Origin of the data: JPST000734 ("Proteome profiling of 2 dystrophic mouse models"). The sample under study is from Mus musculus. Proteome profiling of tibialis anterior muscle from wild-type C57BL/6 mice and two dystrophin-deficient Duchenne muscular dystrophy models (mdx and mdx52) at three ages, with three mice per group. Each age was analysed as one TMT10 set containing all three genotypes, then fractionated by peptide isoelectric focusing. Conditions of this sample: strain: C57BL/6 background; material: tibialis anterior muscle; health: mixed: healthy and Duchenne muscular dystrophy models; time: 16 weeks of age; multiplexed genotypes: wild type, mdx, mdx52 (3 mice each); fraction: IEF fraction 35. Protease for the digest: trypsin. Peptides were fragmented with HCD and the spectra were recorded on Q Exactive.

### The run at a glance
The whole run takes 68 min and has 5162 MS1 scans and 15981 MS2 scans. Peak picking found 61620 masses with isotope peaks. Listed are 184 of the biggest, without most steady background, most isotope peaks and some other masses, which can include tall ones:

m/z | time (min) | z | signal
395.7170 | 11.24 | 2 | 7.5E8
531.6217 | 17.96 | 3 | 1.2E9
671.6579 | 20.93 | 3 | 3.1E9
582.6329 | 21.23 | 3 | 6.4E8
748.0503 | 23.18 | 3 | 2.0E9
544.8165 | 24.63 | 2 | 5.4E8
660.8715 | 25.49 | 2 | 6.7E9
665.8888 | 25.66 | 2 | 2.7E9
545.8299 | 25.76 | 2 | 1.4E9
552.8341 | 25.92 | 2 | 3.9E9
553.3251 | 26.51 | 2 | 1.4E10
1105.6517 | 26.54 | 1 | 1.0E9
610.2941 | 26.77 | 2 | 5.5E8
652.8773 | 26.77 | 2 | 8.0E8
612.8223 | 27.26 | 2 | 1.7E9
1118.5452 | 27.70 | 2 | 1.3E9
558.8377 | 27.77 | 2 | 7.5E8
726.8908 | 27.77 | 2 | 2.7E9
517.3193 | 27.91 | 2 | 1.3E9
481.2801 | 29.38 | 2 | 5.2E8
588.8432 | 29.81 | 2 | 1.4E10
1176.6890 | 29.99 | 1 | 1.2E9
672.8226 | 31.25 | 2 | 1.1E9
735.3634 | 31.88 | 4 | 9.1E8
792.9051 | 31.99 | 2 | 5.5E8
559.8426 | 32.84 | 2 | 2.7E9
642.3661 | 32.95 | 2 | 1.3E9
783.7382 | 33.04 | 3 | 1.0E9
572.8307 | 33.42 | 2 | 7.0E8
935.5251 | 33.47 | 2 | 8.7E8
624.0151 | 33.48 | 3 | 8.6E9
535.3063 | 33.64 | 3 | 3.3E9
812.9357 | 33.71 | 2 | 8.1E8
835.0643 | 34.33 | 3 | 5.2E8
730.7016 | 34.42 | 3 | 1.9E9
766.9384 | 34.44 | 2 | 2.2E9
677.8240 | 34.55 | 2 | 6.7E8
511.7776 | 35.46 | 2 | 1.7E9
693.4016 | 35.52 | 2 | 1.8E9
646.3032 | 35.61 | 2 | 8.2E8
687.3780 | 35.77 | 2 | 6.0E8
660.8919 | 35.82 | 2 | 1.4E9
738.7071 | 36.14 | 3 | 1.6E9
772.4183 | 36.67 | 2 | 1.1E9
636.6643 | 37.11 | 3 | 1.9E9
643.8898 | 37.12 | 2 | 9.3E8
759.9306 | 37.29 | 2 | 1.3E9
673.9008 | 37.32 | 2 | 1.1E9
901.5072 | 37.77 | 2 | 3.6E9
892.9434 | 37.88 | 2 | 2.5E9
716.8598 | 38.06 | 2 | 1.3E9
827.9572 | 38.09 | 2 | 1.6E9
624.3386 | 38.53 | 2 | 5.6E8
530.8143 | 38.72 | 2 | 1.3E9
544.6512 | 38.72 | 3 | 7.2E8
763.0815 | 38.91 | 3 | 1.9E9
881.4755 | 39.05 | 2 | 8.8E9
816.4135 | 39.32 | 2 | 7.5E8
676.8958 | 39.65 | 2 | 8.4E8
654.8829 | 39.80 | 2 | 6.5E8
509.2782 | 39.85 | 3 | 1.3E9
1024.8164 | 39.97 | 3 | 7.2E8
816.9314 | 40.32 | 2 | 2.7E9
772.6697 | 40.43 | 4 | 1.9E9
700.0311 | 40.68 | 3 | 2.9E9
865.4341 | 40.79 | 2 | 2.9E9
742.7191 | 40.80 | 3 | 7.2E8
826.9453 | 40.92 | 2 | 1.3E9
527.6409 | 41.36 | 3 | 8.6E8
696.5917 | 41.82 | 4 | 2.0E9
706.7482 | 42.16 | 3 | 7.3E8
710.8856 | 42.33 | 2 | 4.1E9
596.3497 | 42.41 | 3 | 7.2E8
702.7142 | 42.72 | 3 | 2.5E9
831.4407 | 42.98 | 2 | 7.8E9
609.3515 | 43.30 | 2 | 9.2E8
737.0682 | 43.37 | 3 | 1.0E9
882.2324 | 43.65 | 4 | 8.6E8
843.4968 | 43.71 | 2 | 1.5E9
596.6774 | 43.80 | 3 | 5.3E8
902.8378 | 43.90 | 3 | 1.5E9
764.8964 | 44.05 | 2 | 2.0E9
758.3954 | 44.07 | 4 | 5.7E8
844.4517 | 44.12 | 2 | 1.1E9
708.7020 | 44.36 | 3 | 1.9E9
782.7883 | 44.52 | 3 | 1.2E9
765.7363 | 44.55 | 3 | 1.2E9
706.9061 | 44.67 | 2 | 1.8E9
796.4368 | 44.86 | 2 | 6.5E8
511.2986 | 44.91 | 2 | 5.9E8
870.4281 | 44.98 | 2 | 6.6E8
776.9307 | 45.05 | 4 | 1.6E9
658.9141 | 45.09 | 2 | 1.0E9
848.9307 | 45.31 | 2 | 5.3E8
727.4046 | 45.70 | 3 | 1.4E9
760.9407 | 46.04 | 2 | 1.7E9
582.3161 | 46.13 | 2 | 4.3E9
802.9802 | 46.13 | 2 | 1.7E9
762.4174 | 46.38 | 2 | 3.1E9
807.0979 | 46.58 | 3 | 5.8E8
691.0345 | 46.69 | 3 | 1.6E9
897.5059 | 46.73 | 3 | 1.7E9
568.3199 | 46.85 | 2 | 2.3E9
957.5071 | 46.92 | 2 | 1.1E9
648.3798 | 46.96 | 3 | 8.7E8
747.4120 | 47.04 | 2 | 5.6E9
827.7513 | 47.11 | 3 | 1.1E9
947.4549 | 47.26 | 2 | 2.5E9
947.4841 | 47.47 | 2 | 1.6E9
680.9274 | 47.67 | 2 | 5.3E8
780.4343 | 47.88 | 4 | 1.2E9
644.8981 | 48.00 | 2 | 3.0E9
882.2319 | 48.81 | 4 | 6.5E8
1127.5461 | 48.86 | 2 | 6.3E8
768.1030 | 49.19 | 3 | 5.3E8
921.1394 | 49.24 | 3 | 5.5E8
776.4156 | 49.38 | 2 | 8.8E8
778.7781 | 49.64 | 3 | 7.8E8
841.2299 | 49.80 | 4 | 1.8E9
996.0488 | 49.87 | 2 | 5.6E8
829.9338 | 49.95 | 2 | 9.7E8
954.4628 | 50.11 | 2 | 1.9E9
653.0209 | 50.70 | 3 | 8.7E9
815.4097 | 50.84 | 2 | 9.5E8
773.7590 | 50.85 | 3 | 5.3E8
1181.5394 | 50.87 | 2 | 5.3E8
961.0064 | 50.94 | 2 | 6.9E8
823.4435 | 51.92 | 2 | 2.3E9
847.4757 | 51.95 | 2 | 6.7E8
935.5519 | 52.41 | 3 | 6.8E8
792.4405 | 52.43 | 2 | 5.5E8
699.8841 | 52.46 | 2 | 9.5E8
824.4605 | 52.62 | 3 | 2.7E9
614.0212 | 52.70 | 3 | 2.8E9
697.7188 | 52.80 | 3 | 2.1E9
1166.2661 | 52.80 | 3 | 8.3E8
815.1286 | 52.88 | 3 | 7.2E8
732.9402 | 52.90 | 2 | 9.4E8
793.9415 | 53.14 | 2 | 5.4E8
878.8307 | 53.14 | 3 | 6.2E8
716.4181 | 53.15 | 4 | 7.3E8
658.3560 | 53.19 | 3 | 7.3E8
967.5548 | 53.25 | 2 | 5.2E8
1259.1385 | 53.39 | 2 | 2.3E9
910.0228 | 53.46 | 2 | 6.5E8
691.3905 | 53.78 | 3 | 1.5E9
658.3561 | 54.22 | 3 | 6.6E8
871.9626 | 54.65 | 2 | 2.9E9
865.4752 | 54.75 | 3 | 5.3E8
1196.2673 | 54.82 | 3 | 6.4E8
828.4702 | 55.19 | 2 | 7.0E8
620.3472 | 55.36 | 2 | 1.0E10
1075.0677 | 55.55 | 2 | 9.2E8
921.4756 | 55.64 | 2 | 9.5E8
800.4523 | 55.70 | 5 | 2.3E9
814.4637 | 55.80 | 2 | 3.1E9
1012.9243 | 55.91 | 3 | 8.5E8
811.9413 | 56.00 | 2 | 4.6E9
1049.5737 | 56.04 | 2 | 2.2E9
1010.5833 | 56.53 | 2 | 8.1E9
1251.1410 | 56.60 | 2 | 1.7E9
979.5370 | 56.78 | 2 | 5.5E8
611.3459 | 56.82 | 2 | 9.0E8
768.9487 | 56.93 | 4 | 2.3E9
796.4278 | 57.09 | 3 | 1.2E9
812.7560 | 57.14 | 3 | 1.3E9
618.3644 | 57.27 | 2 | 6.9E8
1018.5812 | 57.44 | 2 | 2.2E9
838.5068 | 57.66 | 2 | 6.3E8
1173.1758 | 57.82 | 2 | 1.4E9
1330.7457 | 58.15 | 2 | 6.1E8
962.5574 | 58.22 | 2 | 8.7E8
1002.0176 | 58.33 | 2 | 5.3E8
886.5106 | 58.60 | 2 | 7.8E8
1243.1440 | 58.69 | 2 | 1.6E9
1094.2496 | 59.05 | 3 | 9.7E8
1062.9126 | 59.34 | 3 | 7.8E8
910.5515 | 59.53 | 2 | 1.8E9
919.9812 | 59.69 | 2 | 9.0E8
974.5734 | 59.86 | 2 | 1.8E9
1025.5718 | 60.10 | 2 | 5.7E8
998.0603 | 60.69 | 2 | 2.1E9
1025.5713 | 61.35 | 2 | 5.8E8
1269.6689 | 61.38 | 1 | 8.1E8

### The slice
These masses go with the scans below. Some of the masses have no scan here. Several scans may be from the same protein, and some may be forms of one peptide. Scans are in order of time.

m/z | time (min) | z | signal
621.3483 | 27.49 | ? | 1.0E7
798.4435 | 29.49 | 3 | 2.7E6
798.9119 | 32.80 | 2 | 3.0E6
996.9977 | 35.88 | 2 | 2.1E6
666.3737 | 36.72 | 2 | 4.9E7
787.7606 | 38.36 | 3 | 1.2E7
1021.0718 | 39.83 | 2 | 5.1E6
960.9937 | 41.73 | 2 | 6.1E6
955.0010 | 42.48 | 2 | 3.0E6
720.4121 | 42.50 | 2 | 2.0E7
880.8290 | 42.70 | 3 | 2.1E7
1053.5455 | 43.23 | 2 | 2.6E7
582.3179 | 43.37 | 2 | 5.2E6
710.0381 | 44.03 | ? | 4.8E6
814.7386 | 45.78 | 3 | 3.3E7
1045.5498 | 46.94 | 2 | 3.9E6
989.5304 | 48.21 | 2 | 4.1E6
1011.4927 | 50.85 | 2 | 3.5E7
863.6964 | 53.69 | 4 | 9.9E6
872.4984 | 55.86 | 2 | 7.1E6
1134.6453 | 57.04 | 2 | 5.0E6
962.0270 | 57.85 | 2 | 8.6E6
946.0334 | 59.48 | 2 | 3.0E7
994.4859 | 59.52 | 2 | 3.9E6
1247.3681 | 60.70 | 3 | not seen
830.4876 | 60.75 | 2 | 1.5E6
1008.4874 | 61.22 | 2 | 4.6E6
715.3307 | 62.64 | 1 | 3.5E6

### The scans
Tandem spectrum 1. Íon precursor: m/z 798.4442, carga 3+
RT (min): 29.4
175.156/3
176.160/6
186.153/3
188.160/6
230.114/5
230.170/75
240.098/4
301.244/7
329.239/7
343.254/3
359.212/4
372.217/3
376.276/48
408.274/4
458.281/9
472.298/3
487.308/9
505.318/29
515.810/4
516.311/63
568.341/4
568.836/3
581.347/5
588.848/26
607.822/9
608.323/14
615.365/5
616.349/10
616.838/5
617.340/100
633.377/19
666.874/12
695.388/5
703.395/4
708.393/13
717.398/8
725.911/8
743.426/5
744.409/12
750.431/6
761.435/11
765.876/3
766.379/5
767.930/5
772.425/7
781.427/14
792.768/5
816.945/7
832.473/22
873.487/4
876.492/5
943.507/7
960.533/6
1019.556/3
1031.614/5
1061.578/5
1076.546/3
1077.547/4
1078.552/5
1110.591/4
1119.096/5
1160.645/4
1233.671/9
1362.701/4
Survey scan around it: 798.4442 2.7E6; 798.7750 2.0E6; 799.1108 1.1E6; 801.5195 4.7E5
Explained peaks: 230.114 is int. TQ | 230.170 is whole tag | 301.244 is a1 | 329.239 is b1 | 372.217 is y4-H2O²⁺ | 376.276 is y1 | 408.274 is b3²⁺ | 458.281 is b2 | 487.308 is y2-H2O | 505.318 is y2 | 516.311 is b5²⁺ | 615.365 is y3-H2O | 616.349 is y3-NH3 | 617.340 is b7²⁺ | 633.377 is y3 | 666.874 is b8²⁺ | 708.393 is b9-H2O²⁺ | 717.398 is b9²⁺ | 743.426 is y4-H2O | 744.409 is y4-NH3 | 761.435 is y4 | 772.425 is b10-H2O²⁺ | 781.427 is b10²⁺ | 792.768 is p-NH3³⁺ | 816.945 is b11²⁺ | 832.473 is y5 | 943.507 is y6-NH3 | 960.533 is y6 | 1031.614 is b5 | 1061.578 is y7 | 1160.645 is y8 | 1233.671 is b7 | 1362.701 is y10
Peptide call: (tmt)-VEK(tmt)TDSDVTQAQQEK(tmt)
Match probability: 0.99
Protein: Protein angel homolog 2 (Angel2, Q8K1C0)

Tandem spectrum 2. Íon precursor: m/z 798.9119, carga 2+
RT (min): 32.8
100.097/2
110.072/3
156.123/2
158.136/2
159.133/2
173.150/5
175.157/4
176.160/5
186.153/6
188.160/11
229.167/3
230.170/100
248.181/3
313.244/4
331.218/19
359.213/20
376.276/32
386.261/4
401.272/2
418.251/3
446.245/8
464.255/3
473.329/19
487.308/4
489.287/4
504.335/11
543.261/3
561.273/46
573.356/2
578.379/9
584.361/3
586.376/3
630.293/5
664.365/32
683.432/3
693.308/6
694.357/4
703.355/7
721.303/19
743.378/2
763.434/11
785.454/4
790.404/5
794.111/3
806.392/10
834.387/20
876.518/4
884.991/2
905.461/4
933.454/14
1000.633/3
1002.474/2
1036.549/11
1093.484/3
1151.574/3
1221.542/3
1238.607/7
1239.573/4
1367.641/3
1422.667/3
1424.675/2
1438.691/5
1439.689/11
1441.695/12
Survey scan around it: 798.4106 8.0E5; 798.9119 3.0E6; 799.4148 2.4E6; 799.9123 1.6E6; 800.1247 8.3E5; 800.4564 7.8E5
Explained peaks: 230.170 is whole tag | 331.218 is a1 | 359.213 is b1 | 376.276 is y1 | 418.251 is a2 | 446.245 is b2 | 487.308 is y2-NH3 | 504.335 is y2 | 543.261 is b3-H2O | 561.273 is b3 | 664.365 is y3 | 693.308 is a4 | 721.303 is b4 | 763.434 is y4 | 790.404 is p-NH3²⁺ | 806.392 is a5 | 834.387 is b5 | 876.518 is y5 | 905.461 is a6 | 933.454 is b6 | 1036.549 is y6 | 1093.484 is b7 | 1151.574 is y7 | 1221.542 is b8 | 1238.607 is y8
Peptide call: (tmt)-ESDC(cam)LVC(cam)QK(tmt)
Match probability: 0.99
Protein: Epidermal growth factor receptor (Egfr, Q01279)

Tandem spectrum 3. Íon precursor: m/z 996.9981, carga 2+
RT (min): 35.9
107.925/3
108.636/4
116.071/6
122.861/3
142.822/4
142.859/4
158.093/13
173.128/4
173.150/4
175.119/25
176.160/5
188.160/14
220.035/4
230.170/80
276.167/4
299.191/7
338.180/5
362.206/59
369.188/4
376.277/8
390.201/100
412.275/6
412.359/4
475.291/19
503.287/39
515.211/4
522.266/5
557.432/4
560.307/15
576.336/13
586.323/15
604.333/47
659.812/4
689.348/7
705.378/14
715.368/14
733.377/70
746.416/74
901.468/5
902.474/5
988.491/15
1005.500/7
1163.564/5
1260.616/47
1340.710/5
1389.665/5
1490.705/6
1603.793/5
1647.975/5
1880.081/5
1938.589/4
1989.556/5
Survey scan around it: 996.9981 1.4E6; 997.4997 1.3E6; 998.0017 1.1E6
Explained peaks: 158.093 is y1-NH3 | 175.119 is y1 | 230.170 is whole tag | 276.167 is y2 | 362.206 is a1 | 390.201 is b1 | 475.291 is a2 | 503.287 is b2 | 515.211 is int. PASGSD | 576.336 is a3 | 586.323 is b3-H2O | 604.333 is b3 | 705.378 is a4 | 715.368 is b4-H2O | 733.377 is b4 | 746.416 is y7 | 901.468 is b6 | 902.474 is b6 iso1 | 988.491 is b7 | 1005.500 is y10 | 1163.564 is y12 | 1260.616 is y13 | 1389.665 is b12 | 1490.705 is y15 | 1603.793 is y16
Peptide call: (tmt)-C(cam)LTEPASGSDAASIQTR
Match probability: 0.99
Protein: Complex I assembly factor ACAD9, mitochondrial (Acad9, Q8JZN5)

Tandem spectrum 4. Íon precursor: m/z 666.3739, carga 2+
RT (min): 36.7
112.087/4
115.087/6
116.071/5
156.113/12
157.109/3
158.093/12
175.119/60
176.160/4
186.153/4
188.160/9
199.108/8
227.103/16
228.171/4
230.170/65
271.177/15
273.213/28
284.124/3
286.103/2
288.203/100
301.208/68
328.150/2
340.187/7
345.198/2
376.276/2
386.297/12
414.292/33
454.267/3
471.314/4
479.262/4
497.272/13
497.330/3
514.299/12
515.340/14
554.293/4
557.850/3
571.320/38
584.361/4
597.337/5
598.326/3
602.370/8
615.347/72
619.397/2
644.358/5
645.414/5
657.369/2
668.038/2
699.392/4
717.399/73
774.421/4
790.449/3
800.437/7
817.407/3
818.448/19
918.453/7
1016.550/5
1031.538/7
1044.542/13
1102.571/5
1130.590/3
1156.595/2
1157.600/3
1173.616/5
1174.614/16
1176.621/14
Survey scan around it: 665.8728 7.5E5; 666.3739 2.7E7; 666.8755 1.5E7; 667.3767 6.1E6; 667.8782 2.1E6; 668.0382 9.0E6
Explained peaks: 112.087 is immonium R-NH3 | 157.109 is y1-H2O | 158.093 is y1-NH3 | 175.119 is y1 | 199.108 is int. TP | 227.103 is int. PE | 230.170 is whole tag | 271.177 is y2-NH3 | 273.213 is a1 | 288.203 is y2 | 301.208 is b1 | 328.150 is int. TPE | 340.187 is int. PEL | 386.297 is a2 | 414.292 is b2 | 497.272 is y4-NH3 | 497.330 is b3-H2O | 514.299 is y4 | 515.340 is b3 | 584.361 is b4-H2O | 597.337 is y5-H2O | 598.326 is y5-NH3 | 602.370 is b4 | 615.347 is y5 | 657.369 is p-H2O²⁺ | 699.392 is b5-H2O | 717.399 is b5 | 790.449 is a6 | 800.437 is b6-H2O | 817.407 is y7 | 818.448 is b6 | 918.453 is y8 | 1016.550 is a8 | 1031.538 is y9 | 1044.542 is b8
Peptide call: (tmt)-AITSDTPELR
Match probability: 0.99
Protein: Nebulin (Neb, A0A571BF58)

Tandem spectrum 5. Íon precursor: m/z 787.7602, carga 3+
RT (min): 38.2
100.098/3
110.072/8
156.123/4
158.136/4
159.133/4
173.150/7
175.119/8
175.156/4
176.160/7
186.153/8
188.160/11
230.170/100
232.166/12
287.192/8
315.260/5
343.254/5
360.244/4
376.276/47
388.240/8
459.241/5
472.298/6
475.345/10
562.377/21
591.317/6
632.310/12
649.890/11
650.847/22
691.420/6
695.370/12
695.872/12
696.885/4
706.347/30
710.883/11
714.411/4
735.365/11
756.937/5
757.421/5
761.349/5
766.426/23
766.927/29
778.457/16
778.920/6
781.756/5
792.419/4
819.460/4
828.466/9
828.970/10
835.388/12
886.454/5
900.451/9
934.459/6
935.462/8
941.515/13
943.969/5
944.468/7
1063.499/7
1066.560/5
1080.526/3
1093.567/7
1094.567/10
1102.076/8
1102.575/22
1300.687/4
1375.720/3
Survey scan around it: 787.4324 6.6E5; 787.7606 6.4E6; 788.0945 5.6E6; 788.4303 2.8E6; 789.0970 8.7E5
Explained peaks: 110.072 is immonium H | 230.170 is whole tag | 315.260 is a1 | 343.254 is b1 | 376.276 is y1 | 472.298 is b2 | 714.411 is b5 | 941.515 is b7 | 944.468 is y16²⁺
Peptide call: (tmt)-LEGGQQVGM(ox)HSRGTQTAK(tmt) picked at isotope +2
Match probability: 0.40
Competing matches: none of these 0.60
Protein: Serine/threonine-protein kinase Nek9 (Nek9, Q8K1R7), if the peptide is right

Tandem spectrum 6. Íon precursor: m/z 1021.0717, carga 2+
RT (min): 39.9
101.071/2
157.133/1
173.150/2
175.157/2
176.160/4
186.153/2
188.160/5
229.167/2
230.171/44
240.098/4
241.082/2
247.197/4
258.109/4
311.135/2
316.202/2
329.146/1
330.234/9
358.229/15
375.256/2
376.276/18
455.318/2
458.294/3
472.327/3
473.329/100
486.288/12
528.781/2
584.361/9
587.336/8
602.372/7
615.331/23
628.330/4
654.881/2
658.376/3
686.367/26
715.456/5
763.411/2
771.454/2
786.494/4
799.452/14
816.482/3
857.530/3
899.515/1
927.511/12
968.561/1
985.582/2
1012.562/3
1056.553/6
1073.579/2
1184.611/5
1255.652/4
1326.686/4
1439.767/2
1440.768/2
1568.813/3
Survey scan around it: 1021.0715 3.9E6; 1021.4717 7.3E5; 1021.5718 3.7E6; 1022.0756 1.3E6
Explained peaks: 101.071 is immonium Q | 230.171 is whole tag | 240.098 is int. QE-H2O | 258.109 is int. QE | 311.135 is int. QEA-H2O | 329.146 is int. QEA | 330.234 is a1 | 358.229 is b1 | 376.276 is y1 | 455.318 is y2-H2O | 458.294 is a2 | 473.329 is y2 | 486.288 is b2 | 584.361 is y3-H2O | 587.336 is a3 | 602.372 is y3 | 615.331 is b3 | 658.376 is a4 | 686.367 is b4 | 715.456 is y4 | 771.454 is a5 | 786.494 is y5 | 799.452 is b5 | 857.530 is y6 | 899.515 is a6 | 927.511 is b6 | 968.561 is y7-NH3 | 985.582 is y7 | 1012.562 is p-NH3²⁺ | 1056.553 is b7 | 1184.611 is b8 | 1255.652 is b9 | 1326.686 is b10 | 1439.767 is b11 | 1440.768 is b11 iso1 | 1568.813 is b12
Peptide call: (tmt)-QQEALQEQAALEPK(tmt)
Match probability: 0.99
Protein: CDK5 regulatory subunit-associated protein 3 (Cdk5rap3, Q99LM2)

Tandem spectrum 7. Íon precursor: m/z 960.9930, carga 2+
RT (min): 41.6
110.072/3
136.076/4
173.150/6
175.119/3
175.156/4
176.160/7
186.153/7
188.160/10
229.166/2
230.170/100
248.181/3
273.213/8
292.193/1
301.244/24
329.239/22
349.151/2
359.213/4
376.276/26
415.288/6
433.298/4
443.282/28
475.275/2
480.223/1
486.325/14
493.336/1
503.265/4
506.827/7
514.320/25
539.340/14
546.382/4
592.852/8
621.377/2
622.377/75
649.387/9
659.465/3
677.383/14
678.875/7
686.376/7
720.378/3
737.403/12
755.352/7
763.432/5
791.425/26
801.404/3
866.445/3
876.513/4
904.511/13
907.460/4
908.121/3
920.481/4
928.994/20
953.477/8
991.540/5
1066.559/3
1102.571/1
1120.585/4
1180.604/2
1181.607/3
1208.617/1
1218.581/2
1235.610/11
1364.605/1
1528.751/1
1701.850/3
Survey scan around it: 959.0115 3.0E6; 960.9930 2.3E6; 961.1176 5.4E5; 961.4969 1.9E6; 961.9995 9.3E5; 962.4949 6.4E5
Explained peaks: 136.076 is immonium Y | 230.170 is whole tag | 301.244 is a1 | 329.239 is b1 | 349.151 is int. NAY | 376.276 is y1 | 415.288 is a2 | 443.282 is b2 | 486.325 is a3 | 514.320 is b3 | 539.340 is y2 | 622.377 is y3-CH4SO | 649.387 is a4 | 677.383 is b4 | 686.376 is y3 | 737.403 is y4-CH4SO | 763.432 is a5 | 791.425 is b5 | 801.404 is y4 | 866.445 is y5-CH4SO | 876.513 is a6 | 904.511 is b6 | 928.994 is p-CH4SO²⁺ | 953.477 is y6-CH4SO | 991.540 is b7 | 1066.559 is y7-CH4SO | 1102.571 is b8-H2O | 1120.585 is b8 | 1180.604 is y8-CH4SO | 1218.581 is b9-NH3 | 1235.610 is b9 | 1528.751 is y11-CH4SO
Peptide call: (tmt)-VNAYNISEN(deam)M(ox)YK(tmt)
Match probability: 0.99
Protein: Nebulin (Neb, A0A571BF58)

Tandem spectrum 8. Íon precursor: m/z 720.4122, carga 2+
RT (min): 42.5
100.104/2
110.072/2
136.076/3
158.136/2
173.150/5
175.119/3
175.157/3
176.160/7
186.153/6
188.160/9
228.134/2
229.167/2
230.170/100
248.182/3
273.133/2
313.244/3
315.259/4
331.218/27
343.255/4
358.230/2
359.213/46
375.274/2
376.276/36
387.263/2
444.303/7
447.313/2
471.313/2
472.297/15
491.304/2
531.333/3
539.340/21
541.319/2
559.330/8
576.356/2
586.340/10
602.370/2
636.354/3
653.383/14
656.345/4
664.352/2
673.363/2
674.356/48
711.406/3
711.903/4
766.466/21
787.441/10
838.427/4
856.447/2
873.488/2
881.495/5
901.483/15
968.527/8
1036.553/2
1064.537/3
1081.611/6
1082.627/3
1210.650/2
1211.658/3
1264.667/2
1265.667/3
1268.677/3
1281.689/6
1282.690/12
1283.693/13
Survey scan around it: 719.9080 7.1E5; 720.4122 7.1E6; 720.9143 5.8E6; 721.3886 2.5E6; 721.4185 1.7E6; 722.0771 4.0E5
Explained peaks: 136.076 is immonium Y | 228.134 is int. LN | 230.170 is whole tag | 331.218 is a1 | 359.213 is b1 | 376.276 is y1 | 444.303 is a2 | 472.297 is b2 | 531.333 is a3 | 539.340 is y2 | 559.330 is b3 | 636.354 is y3-NH3 | 653.383 is y3 | 656.345 is b4-H2O | 674.356 is b4 | 711.406 is p-H2O²⁺ | 711.903 is p-NH3²⁺ | 766.466 is y4 | 787.441 is b5 | 873.488 is a6 | 881.495 is y5 | 901.483 is b6 | 968.527 is y6 | 1081.611 is y7
Peptide call: (tmt)-Q(deam)LSDLNYK(tmt)
Match probability: 0.99
Protein: Nebulin (Neb, A0A571BF58)

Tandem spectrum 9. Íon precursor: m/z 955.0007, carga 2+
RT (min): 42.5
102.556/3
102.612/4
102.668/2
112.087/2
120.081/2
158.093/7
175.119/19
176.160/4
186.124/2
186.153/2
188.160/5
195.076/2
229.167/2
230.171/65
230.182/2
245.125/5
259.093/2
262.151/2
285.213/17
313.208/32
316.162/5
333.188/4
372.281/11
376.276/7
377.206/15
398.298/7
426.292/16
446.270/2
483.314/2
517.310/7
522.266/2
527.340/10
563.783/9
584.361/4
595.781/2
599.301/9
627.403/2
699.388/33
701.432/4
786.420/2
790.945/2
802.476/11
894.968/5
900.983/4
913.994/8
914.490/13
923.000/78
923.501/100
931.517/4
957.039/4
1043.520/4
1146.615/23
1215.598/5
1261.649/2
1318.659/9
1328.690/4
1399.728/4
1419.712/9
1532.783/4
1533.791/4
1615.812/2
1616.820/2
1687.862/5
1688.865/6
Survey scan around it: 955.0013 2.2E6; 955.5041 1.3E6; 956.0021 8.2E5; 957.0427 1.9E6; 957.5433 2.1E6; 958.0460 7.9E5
Explained peaks: 112.087 is immonium R-NH3 | 158.093 is y1-NH3 | 175.119 is y1 | 230.171 is whole tag | 245.125 is y2-NH3 | 262.151 is y2 | 316.162 is y3-NH3 | 333.188 is y3 | 377.206 is b1 | 426.292 is b2-CH4SO | 446.270 is y4 | 517.310 is y5 | 527.340 is b3-CH4SO | 584.361 is b4-CH4SO | 699.388 is b5-CH4SO | 701.432 is y7 | 786.420 is b6-CH4SO | 802.476 is y8 | 914.490 is y9-NH3 | 923.000 is p-CH4SO²⁺ | 923.501 is p-CH4SO²⁺ iso1 | 931.517 is y9 | 1043.520 is b8-CH4SO | 1146.615 is y11 | 1261.649 is y12 | 1318.659 is y13 | 1328.690 is b11-CH4SO | 1399.728 is b12-CH4SO | 1419.712 is y14 | 1532.783 is y15 | 1533.791 is y15 iso1
Peptide call: (tmt)-M(ox)ITGDSQETAIAIASR
Match probability: 0.99
Protein: Calcium-transporting ATPase type 2C member 1 (Atp2c1, Q80XR2)

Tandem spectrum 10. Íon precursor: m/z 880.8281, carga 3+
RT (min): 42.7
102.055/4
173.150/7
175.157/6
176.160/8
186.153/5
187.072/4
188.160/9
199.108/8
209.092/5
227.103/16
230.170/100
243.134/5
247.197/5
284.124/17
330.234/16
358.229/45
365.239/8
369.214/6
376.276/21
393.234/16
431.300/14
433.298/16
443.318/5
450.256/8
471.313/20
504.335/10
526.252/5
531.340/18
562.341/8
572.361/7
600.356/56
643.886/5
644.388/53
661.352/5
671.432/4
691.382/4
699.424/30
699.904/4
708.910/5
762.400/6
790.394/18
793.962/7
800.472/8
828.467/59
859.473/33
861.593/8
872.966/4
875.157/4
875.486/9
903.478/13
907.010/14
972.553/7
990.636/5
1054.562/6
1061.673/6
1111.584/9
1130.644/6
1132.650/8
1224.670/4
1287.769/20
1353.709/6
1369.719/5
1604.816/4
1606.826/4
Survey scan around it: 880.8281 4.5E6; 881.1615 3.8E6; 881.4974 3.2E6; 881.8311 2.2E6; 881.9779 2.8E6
Explained peaks: 102.055 is immonium E | 187.072 is int. EG | 199.108 is int. EP-CO | 209.092 is int. EP-H2O | 227.103 is int. EP | 230.170 is whole tag | 243.134 is int. LE | 284.124 is int. PEG | 330.234 is a1 | 358.229 is b1 | 376.276 is y1 | 431.300 is y3²⁺ | 443.318 is a2 | 471.313 is b2 | 504.335 is y2 | 526.252 is int. PEGLE | 531.340 is y5²⁺ | 572.361 is a3 | 600.356 is b3 | 644.388 is y7²⁺ | 671.432 is a4 | 699.424 is b4 | 699.904 is y8-H2O²⁺ | 708.910 is y8²⁺ | 793.962 is y10²⁺ | 800.472 is a5 | 828.467 is b5 | 861.593 is y3 | 875.157 is p-NH3³⁺ | 875.486 is p-NH3³⁺ iso1 | 907.010 is y12²⁺ | 990.636 is y4 | 1054.562 is b7 | 1061.673 is y5 | 1111.584 is b8 | 1224.670 is b9 | 1287.769 is y7 | 1353.709 is b10
Peptide call: (tmt)-QLEVEPEGLEPEAEK(tmt)QK(tmt)
Match probability: 0.99
Protein: Lon protease homolog, mitochondrial (Lonp1, Q8CGK3)

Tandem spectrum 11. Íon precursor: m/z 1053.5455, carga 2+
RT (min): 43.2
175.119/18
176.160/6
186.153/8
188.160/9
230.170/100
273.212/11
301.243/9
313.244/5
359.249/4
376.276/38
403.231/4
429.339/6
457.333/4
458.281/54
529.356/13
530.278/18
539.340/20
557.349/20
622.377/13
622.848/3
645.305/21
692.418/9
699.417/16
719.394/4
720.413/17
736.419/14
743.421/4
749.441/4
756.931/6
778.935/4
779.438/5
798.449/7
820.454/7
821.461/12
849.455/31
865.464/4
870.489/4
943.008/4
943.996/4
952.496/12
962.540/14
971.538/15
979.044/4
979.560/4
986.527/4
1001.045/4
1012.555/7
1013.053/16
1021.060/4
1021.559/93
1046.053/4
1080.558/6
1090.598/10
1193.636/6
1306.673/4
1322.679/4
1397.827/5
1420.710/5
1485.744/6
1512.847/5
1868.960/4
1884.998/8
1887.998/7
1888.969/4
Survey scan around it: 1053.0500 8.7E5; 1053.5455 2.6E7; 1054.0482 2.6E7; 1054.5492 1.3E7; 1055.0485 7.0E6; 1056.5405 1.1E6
Explained peaks: 230.170 is whole tag | 359.249 is y1-NH3 | 376.276 is y1 | 458.281 is b1 | 529.356 is a2 | 539.340 is y2 | 557.349 is b2 | 622.377 is y3-CH4SO | 692.418 is a3 | 720.413 is b3 | 736.419 is y4-CH4SO | 821.461 is a4 | 849.455 is b4 | 865.464 is y5-CH4SO | 952.496 is y6-CH4SO | 962.540 is b5 | 1080.558 is y7-CH4SO | 1090.598 is b6 | 1193.636 is y8-CH4SO | 1306.673 is b8 | 1322.679 is y9-CH4SO | 1420.710 is b9 | 1485.744 is y10-CH4SO
Peptide call: (tmt)-K(succ)VYELQSENM(ox)YK(tmt)
Match probability: 0.90
Protein: Nebulin (Neb, A0A571BF58)

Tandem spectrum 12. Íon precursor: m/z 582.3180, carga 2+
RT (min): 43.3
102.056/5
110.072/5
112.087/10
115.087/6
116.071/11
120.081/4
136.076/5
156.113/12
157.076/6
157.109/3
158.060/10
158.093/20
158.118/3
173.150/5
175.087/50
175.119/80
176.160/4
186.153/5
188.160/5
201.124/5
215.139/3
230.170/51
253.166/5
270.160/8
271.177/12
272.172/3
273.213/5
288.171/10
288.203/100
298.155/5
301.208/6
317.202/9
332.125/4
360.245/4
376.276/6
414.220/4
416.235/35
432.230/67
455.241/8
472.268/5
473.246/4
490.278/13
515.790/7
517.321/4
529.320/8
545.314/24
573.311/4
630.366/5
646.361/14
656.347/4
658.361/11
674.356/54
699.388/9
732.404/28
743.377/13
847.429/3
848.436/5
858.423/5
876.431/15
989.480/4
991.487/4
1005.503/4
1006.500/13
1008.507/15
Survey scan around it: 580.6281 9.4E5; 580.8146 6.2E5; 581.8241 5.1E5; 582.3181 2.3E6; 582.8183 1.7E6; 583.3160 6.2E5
Explained peaks: 102.056 is immonium E | 112.087 is immonium R-NH3 | 157.109 is y1-H2O | 158.093 is y1-NH3 | 175.119 is y1 | 230.170 is whole tag | 271.177 is y2-NH3 | 288.203 is y2 | 317.202 is b1 | 332.125 is int. EW(ox) | 414.220 is b2-H2O | 432.230 is b2 | 472.268 is y3-H2O | 473.246 is y3-NH3 | 490.278 is y3 | 517.321 is a3 | 545.314 is b3 | 573.311 is p-H2O²⁺ | 646.361 is a4 | 656.347 is b4-H2O | 674.356 is b4 | 732.404 is y5 | 847.429 is y6 | 848.436 is a5 | 858.423 is b5-H2O | 876.431 is b5
Peptide call: (tmt)-SDLEW(ox)LR
Match probability: 0.90
Protein: Nebulin (Neb, A0A571BF58)

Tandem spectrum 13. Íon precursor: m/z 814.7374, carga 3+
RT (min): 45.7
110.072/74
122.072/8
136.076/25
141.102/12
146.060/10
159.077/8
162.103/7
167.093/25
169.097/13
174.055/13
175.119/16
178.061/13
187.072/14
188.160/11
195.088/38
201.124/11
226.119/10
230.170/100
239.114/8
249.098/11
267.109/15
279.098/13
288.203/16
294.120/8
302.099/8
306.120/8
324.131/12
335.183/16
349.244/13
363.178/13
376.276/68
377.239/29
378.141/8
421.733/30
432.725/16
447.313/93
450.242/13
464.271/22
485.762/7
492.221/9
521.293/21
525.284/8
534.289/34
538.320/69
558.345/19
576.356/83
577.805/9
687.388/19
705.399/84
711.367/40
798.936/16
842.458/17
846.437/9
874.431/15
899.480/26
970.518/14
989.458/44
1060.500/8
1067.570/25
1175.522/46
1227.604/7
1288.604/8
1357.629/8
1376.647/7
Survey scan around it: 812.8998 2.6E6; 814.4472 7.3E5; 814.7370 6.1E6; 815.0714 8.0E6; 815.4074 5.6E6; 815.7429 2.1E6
Explained peaks: 110.072 is immonium H | 136.076 is immonium Y | 141.102 is int. PA-CO | 159.077 is int. DA-CO | 167.093 is int. GH-CO | 169.097 is int. PA | 187.072 is int. DA | 195.088 is int. GH | 201.124 is int. LS | 226.119 is int. PAG | 230.170 is whole tag | 239.114 is int. HE-CO | 249.098 is int. HE-H2O | 267.109 is int. HE | 279.098 is int. YD | 302.099 is int. DAD | 306.120 is int. GHE-H2O | 324.131 is int. GHE | 349.244 is a1 | 363.178 is int. PAGH | 376.276 is y1 | 377.239 is b1 | 421.733 is y5²⁺ | 447.313 is y2 | 450.242 is y6²⁺ | 464.271 is b2 | 485.762 is y7²⁺ | 492.221 is int. PAGHE | 521.293 is b3 | 525.284 is y8-H2O²⁺ | 534.289 is y8²⁺ | 558.345 is y3-H2O | 576.356 is y3 | 577.805 is y9²⁺ | 687.388 is y4-H2O | 705.399 is y4 | 711.367 is b4 | 842.458 is y5 | 846.437 is a5 | 874.431 is b5 | 899.480 is y6 | 970.518 is y7 | 989.458 is b6 | 1060.500 is b7 | 1067.570 is y8 | 1175.522 is b8 | 1288.604 is b9 | 1357.629 is b10-H2O
Peptide call: (tmt)-FSGW(kyn)YDADLSPAGHEEAK(tmt)
Match probability: 0.90
Protein: Phosphoglycerate mutase 1 (Pgam1, Q9DBJ1)

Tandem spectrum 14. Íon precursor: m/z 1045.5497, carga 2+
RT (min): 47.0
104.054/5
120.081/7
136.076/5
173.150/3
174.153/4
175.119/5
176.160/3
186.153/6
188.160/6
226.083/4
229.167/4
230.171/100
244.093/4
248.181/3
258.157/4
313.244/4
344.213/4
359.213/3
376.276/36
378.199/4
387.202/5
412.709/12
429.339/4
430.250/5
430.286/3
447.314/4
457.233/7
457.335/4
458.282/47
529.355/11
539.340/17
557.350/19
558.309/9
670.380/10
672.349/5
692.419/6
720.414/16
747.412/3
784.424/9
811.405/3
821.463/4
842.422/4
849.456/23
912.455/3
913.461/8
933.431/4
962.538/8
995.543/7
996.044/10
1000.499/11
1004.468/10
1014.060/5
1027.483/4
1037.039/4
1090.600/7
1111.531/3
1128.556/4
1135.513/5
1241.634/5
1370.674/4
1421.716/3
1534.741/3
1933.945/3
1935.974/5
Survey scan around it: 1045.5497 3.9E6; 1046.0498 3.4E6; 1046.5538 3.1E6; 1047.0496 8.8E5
Relative to scan 11, the neutral mass is about 15.99 Da lighter. The peaks in common include scan 11's b1, b2, b3, b4, b5, b6, y1 and y2.
Explained peaks: 104.054 is immonium M | 136.076 is immonium Y | 226.083 is int. EN-H2O | 230.171 is whole tag | 244.093 is int. EN | 376.276 is y1 | 430.286 is a1 | 458.282 is b1 | 529.355 is a2 | 539.340 is y2 | 557.350 is b2 | 670.380 is y3 | 692.419 is a3 | 720.414 is b3 | 784.424 is y4 | 821.463 is a4 | 849.456 is b4 | 913.461 is y5 | 962.538 is b5 | 1000.499 is y6 | 1037.039 is p-NH3²⁺ | 1090.600 is b6 | 1111.531 is y7-NH3 | 1128.556 is y7 | 1241.634 is y8 | 1370.674 is y9 | 1534.741 is b10-NH3
Peptide call: (tmt)-K(succ)VYELQSENMYK(tmt)
Match probability: 0.90
Protein: Nebulin (Neb, A0A571BF58)

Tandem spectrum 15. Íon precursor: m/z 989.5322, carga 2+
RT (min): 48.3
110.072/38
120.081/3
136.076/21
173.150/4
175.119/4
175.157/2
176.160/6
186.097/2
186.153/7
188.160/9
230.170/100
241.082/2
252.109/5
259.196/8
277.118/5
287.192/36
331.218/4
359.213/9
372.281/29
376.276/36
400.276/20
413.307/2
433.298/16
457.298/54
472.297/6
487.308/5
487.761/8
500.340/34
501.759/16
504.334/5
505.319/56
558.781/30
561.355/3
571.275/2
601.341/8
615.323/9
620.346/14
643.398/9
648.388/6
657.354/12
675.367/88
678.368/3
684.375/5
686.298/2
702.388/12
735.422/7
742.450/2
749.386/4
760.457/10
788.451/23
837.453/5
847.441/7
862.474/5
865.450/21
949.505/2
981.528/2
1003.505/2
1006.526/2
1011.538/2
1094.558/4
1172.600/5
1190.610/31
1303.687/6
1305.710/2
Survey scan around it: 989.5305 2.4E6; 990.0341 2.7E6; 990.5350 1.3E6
Explained peaks: 230.170 is whole tag | 259.196 is a1 | 287.192 is b1 | 372.281 is a2 | 376.276 is y1 | 400.276 is b2 | 457.298 is b3 | 487.308 is y2-H2O | 505.319 is y2 | 571.275 is int. PSGSLE | 620.346 is y3 | 657.354 is b4-H2O | 675.367 is b4 | 749.386 is y4 | 760.457 is a5 | 788.451 is b5 | 862.474 is y5 | 949.505 is y6 | 1006.526 is y7 | 1011.538 is b8-H2O | 1172.600 is y9-H2O | 1190.610 is y9 | 1303.687 is y10
Peptide call: (tmt)-GIGW(diox)IPSGSLEDEK(tmt)
Match probability: 0.90
Protein: Nebulin (Neb, A0A571BF58)

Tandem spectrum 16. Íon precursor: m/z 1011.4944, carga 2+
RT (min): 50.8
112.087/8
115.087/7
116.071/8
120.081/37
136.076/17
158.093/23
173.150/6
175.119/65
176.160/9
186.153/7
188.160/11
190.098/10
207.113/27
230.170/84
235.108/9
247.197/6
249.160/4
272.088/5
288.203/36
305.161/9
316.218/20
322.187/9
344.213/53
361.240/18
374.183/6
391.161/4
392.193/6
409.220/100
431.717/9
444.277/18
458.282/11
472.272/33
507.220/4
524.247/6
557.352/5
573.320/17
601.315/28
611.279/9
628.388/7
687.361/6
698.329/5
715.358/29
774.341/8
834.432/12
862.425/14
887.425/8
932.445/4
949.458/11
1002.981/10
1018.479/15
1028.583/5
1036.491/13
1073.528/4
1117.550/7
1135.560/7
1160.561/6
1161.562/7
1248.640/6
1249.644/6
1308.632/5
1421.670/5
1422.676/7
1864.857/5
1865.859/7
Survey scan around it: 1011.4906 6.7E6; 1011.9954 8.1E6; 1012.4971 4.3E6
Explained peaks: 112.087 is immonium R-NH3 | 120.081 is immonium F | 136.076 is immonium Y | 158.093 is y1-NH3 | 175.119 is y1 | 207.113 is int. FS-CO | 230.170 is whole tag | 235.108 is int. FS | 305.161 is y2-NH3 | 316.218 is a1 | 322.187 is y2 | 344.213 is b1 | 391.161 is int. ENF | 392.193 is y3-NH3 | 409.220 is y3 | 444.277 is a2 | 472.272 is b2 | 507.220 is y4-NH3 | 524.247 is y4 | 573.320 is a3 | 601.315 is b3 | 611.279 is y5 | 687.361 is a4 | 698.329 is b4-NH3 | 715.358 is b4 | 774.341 is y6 | 834.432 is a5 | 862.425 is b5 | 887.425 is y7 | 949.458 is b6 | 1002.981 is p-NH3²⁺ | 1018.479 is b7-H2O | 1036.491 is b7 | 1073.528 is y9 | 1117.550 is b8-H2O | 1135.560 is b8 | 1160.561 is y10 | 1161.562 is y10 iso1 | 1248.640 is b9 | 1249.644 is b9 iso1 | 1421.670 is y12 | 1422.676 is y12 iso1
Peptide call: (tmt)-NQENFSSVLYSDSFR
Match probability: 0.99
Protein: a variant or close relative of Nebulin (Neb, A0A571BF58)

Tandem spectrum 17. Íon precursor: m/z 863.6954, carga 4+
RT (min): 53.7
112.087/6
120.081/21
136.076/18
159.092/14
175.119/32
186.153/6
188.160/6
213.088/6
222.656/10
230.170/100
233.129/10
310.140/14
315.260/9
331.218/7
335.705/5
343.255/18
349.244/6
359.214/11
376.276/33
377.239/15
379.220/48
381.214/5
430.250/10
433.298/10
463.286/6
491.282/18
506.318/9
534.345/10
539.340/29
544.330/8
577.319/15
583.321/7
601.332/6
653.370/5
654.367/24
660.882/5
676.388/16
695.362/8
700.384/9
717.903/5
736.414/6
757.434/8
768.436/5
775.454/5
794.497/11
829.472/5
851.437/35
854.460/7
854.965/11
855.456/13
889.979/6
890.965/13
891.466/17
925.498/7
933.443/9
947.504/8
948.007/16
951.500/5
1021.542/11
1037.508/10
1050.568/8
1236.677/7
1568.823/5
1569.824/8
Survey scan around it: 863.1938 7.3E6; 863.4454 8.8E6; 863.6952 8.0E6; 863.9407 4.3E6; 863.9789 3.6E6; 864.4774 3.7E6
Explained peaks: 112.087 is immonium R-NH3 | 120.081 is immonium F | 136.076 is immonium Y | 159.092 is immonium W | 175.119 is y1 | 222.656 is y3²⁺ | 230.170 is whole tag | 315.260 is a1 | 331.218 is y2 | 335.705 is y5²⁺ | 343.255 is b1 | 379.220 is y6²⁺ | 506.318 is b2 | 544.330 is int. ADK(tmt) | 653.370 is y5-NH3 | 654.367 is y5-NH3 iso1 | 736.414 is b4 | 757.434 is y6 | 851.437 is b5 | 890.965 is b11²⁺ | 891.466 is b11²⁺ iso1 | 947.504 is b12²⁺ | 948.007 is b12²⁺ iso1 | 1037.508 is b6
Peptide call: (tmt)-LYTEDWEADK(tmt)ALFYPYNDSPELRR picked at isotope +2
Match probability: 0.98
Protein: Nebulin (Neb, A0A571BF58)

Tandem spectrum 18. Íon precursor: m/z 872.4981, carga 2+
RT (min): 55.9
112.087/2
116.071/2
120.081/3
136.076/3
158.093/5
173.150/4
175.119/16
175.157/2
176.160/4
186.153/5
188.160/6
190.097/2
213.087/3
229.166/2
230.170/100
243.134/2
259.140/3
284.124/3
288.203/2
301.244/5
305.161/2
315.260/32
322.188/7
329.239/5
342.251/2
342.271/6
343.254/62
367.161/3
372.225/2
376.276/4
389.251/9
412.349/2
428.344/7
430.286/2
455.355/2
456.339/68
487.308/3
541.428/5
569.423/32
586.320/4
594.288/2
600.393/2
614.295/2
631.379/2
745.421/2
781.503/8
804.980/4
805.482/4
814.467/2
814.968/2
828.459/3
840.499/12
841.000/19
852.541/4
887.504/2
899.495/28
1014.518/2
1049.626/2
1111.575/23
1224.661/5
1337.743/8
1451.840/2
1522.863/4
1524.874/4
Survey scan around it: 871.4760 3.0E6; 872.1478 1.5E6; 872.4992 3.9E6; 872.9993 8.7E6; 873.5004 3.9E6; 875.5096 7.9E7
Explained peaks: 112.087 is immonium R-NH3 | 158.093 is y1-NH3 | 175.119 is y1 | 213.087 is int. PD | 230.170 is whole tag | 243.134 is int. IE | 259.140 is y2-NH3 | 284.124 is int. PDA | 315.260 is a1 | 343.254 is b1 | 372.225 is y3-NH3 | 389.251 is y3 | 428.344 is a2 | 456.339 is b2 | 541.428 is a3 | 569.423 is b3 | 631.379 is y5 | 745.421 is y6 | 781.503 is b5 | 828.459 is y7-CH4SO | 840.499 is p-CH4SO²⁺ | 841.000 is p-CH4SO²⁺ iso1 | 852.541 is b6 | 899.495 is y8-CH4SO | 1014.518 is y9-CH4SO | 1049.626 is b8-CH4SO | 1111.575 is y10-CH4SO | 1224.661 is y11-CH4SO | 1337.743 is b10-H2O
Peptide call: (tmt)-ILLPDAM(ox)NIELTR
Match probability: 0.99
Protein: Nebulin (Neb, A0A571BF58)

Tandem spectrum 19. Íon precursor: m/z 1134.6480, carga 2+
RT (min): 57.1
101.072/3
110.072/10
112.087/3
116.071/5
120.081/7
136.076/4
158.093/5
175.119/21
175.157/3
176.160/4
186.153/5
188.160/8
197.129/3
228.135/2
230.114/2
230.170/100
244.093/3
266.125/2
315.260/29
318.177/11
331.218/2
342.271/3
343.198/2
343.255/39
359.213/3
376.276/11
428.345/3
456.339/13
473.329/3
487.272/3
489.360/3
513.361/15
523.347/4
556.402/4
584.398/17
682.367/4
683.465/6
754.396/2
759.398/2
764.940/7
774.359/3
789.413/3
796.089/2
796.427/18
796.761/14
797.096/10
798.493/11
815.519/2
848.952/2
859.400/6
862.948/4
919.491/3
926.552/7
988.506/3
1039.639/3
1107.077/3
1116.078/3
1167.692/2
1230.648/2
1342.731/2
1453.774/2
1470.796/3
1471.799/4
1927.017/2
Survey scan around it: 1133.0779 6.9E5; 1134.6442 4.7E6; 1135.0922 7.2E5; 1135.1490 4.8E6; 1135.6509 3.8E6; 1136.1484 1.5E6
Explained peaks: 101.072 is immonium Q | 112.087 is immonium R-NH3 | 158.093 is y1-NH3 | 175.119 is y1 | 228.135 is int. GAV | 230.170 is whole tag | 315.260 is a1 | 318.177 is y2 | 343.198 is int. QLT | 343.255 is b1 | 428.345 is a2 | 456.339 is b2 | 513.361 is b3 | 556.402 is a4 | 584.398 is b4 | 683.465 is b5 | 759.398 is y6 | 798.493 is b6 | 926.552 is b7 | 988.506 is y8 | 1039.639 is b8 | 1167.692 is b9 | 1342.731 is y11 | 1453.774 is y12-NH3 | 1470.796 is y12 | 1471.799 is y12 iso1
Peptide call: (tmt)-IIGAVDQIQLTQAQLEE(me)R
Match probability: 0.85
Competing matches: none of these 0.15
Protein: Caveolae-associated protein 1 (Cavin1, O54724)

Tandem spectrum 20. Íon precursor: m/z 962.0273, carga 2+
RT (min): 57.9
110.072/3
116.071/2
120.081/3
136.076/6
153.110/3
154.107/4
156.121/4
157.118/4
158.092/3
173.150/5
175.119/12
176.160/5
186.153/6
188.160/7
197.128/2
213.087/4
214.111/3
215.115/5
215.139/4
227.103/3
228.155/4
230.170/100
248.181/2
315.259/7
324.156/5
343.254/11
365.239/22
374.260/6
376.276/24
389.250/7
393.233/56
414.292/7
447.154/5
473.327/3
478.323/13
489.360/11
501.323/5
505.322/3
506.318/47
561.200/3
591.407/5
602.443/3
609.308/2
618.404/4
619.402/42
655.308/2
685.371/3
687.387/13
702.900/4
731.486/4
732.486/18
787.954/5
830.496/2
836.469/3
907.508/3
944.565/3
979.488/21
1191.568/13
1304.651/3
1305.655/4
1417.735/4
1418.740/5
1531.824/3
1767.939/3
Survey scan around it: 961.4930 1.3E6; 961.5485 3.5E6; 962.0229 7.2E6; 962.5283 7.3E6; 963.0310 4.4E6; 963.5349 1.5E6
Explained peaks: 136.076 is immonium Y | 158.092 is y1-NH3 | 175.119 is y1 | 197.128 is int. LT-H2O | 213.087 is int. PD | 215.139 is int. LT | 230.170 is whole tag | 365.239 is a1 | 389.250 is y3 | 393.233 is b1 | 447.154 is int. PDAM(diox) | 478.323 is a2 | 506.318 is b2 | 561.200 is int. PDAM(diox)N | 591.407 is a3 | 619.402 is b3 | 732.486 is b4 | 944.565 is b6 | 979.488 is y8 | 1191.568 is y10 | 1304.651 is y11 | 1305.655 is y11 iso1 | 1417.735 is y12 | 1418.740 is y12 iso1
Peptide call: (tmt)-YILLPDAM(diox)NIELTR
Match probability: 0.85
Competing matches: none of these 0.15
Protein: Nebulin (Neb, A0A571BF58)

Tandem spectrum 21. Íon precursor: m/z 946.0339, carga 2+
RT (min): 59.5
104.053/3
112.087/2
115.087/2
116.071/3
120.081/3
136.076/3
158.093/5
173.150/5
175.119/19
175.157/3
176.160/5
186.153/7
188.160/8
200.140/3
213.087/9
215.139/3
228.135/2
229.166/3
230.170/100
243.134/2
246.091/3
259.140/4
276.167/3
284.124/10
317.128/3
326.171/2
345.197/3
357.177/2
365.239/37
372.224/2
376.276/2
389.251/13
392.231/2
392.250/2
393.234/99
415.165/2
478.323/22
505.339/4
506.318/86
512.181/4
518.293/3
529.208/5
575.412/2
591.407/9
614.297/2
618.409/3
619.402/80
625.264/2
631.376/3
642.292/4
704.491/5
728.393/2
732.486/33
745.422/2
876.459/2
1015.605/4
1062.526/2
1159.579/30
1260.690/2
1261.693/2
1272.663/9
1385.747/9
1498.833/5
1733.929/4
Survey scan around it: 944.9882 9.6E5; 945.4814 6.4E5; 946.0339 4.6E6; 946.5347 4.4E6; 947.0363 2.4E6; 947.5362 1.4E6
Against scan 20, the neutral mass is about 31.99 Da lighter. Recurring here: that scan's b1, b2, b3, b4, y1 and y3. Shifted by that mass: scan 20's y10 to 1159.579, y11 to 1272.663, y12 to 1385.747.
Explained peaks: 104.053 is immonium M | 112.087 is immonium R-NH3 | 136.076 is immonium Y | 158.093 is y1-NH3 | 175.119 is y1 | 200.140 is int. NI-CO | 213.087 is int. PD | 215.139 is int. LT | 228.135 is int. NI | 230.170 is whole tag | 243.134 is int. IE | 246.091 is int. MN | 259.140 is y2-NH3 | 276.167 is y2 | 284.124 is int. PDA | 317.128 is int. AMN | 326.171 is int. LPD | 357.177 is int. NIE | 365.239 is a1 | 372.224 is y3-NH3 | 389.251 is y3 | 393.234 is b1 | 415.165 is int. PDAM | 478.323 is a2 | 506.318 is b2 | 518.293 is y4 | 529.208 is int. PDAMN | 591.407 is a3 | 619.402 is b3 | 631.376 is y5 | 642.292 is int. PDAMNI | 704.491 is a4 | 728.393 is y6-NH3 | 732.486 is b4 | 745.422 is y6 | 876.459 is y7 | 1015.605 is b7 | 1062.526 is y9 | 1159.579 is y10 | 1260.690 is b9 | 1261.693 is b9 iso1 | 1272.663 is y11 | 1385.747 is y12 | 1498.833 is y13
Peptide call: (tmt)-YILLPDAMNIELTR
Match probability: 0.99
Protein: Nebulin (Neb, A0A571BF58)

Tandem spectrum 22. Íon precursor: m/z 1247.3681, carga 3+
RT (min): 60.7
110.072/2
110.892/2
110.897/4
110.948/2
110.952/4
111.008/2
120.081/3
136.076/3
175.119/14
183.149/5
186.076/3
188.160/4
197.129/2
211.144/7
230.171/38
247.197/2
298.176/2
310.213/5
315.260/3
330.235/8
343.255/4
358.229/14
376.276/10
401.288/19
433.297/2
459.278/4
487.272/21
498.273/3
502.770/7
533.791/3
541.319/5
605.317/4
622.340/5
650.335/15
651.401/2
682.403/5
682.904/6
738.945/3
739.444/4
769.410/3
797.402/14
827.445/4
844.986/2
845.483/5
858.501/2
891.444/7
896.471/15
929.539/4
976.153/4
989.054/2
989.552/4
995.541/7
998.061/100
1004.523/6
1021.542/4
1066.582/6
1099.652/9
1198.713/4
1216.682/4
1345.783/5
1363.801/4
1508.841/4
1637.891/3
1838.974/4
Explained peaks: 120.081 is immonium F | 136.076 is immonium Y | 230.171 is whole tag | 315.260 is a1 | 343.255 is b1 | 376.276 is y1 | 433.297 is y2 | 541.319 is b3-CH4SO | 605.317 is b3 | 651.401 is y4 | 682.403 is y8²⁺ | 682.904 is y8²⁺ iso1 | 738.945 is y9²⁺ | 739.444 is y9²⁺ iso1 | 827.445 is b6-CH4SO | 844.986 is y11²⁺ | 891.444 is b6 | 1004.523 is b7 | 1216.682 is b9 | 1345.783 is y8-H2O | 1363.801 is y8
Peptide call: (tmt)-IM(ox)DATNILVSPLVYLYPDIPK(tmt)EEAFGK(tmt)
Match probability: 0.90
Protein: Signal transducer and activator of transcription 3 (Stat3, P42227)

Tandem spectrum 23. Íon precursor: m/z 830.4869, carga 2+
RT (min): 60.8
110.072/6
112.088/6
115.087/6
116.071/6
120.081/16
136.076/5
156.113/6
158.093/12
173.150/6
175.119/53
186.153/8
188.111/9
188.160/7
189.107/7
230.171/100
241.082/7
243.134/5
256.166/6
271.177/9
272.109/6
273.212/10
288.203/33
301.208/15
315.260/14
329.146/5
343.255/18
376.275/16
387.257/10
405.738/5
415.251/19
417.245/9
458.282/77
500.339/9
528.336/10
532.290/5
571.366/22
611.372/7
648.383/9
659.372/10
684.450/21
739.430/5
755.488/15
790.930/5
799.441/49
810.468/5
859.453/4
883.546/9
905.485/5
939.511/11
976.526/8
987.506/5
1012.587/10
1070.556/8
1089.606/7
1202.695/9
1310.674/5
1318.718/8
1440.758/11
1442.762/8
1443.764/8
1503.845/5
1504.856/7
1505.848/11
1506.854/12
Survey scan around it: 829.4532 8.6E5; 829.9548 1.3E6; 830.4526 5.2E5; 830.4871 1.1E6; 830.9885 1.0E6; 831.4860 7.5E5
Explained peaks: 112.088 is immonium R-NH3 | 120.081 is immonium F | 158.093 is y1-NH3 | 175.119 is y1 | 230.171 is whole tag | 271.177 is y2-NH3 | 288.203 is y2 | 315.260 is a1 | 329.146 is int. AQE | 343.255 is b1 | 458.282 is b2 | 532.290 is y4-NH3 | 571.366 is b3 | 648.383 is y5 | 684.450 is b4 | 755.488 is b5 | 883.546 is b6 | 905.485 is y7 | 976.526 is y8 | 1012.587 is b7 | 1089.606 is y9 | 1202.695 is y10
Peptide call: (tmt)-LDILAQEVNFLR
Match probability: 0.99
Protein: Keratin, type II cytoskeletal 2 epidermal (Krt2, Q3TTY5) (or a close relative), a common contaminant

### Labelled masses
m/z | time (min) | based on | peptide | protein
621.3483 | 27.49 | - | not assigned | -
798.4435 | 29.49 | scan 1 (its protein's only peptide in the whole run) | (tmt)-VEK(tmt)TDSDVTQAQQEK(tmt) | Angel2 (rests on one peptide)
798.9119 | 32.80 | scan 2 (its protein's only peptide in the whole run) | (tmt)-ESDC(cam)LVC(cam)QK(tmt) | Egfr (rests on one peptide)
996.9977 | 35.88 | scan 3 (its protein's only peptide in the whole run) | (tmt)-C(cam)LTEPASGSDAASIQTR | Acad9 (rests on one peptide)
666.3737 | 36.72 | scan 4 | (tmt)-AITSDTPELR | Neb
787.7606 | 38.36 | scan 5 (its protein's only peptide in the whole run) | (tmt)-LEGGQQVGM(ox)HSRGTQTAK(tmt) picked at isotope +2 (only a guess) | Nek9, if the peptide is right (rests on one peptide)
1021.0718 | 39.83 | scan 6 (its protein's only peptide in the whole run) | (tmt)-QQEALQEQAALEPK(tmt) | Cdk5rap3 (rests on one peptide)
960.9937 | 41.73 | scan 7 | (tmt)-VNAYNISEN(deam)M(ox)YK(tmt) | Neb
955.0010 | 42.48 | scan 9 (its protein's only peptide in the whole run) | (tmt)-M(ox)ITGDSQETAIAIASR | Atp2c1 (rests on one peptide)
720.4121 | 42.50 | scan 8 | (tmt)-Q(deam)LSDLNYK(tmt) | Neb
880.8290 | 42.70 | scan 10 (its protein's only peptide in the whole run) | (tmt)-QLEVEPEGLEPEAEK(tmt)QK(tmt) | Lonp1 (rests on one peptide)
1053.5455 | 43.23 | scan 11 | (tmt)-K(succ)VYELQSENM(ox)YK(tmt) | Neb
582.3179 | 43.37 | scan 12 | (tmt)-SDLEW(ox)LR | Neb
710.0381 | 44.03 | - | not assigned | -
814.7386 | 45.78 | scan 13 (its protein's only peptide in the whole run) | (tmt)-FSGW(kyn)YDADLSPAGHEEAK(tmt) | Pgam1 (rests on one peptide)
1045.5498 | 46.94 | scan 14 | (tmt)-K(succ)VYELQSENMYK(tmt) | Neb
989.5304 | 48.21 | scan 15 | (tmt)-GIGW(diox)IPSGSLEDEK(tmt) | Neb
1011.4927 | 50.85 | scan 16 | (tmt)-NQENFSSVLYSDSFR | a variant or close relative of Neb
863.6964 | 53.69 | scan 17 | (tmt)-LYTEDWEADK(tmt)ALFYPYNDSPELRR picked at isotope +2 | Neb
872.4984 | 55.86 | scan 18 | (tmt)-ILLPDAM(ox)NIELTR | Neb
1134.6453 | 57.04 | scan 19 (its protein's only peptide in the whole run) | (tmt)-IIGAVDQIQLTQAQLEE(me)R | Cavin1 (rests on one peptide)
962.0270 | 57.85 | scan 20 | (tmt)-YILLPDAM(diox)NIELTR | Neb
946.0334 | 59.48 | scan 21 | (tmt)-YILLPDAMNIELTR | Neb
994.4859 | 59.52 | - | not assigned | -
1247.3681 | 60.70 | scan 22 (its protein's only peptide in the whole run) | (tmt)-IM(ox)DATNILVSPLVYLYPDIPK(tmt)EEAFGK(tmt) | Stat3 (rests on one peptide)
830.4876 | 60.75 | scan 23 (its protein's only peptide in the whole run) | (tmt)-LDILAQEVNFLR | Krt2 (or a close relative), a contaminant (rests on one peptide)
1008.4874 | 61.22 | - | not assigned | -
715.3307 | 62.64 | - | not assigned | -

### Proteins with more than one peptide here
- Scans 4, 7, 8, 11, 12, 14, 15, 16, 17, 18, 20 and 21: 10 peptides of Nebulin (Neb, A0A571BF58) or of its close relatives.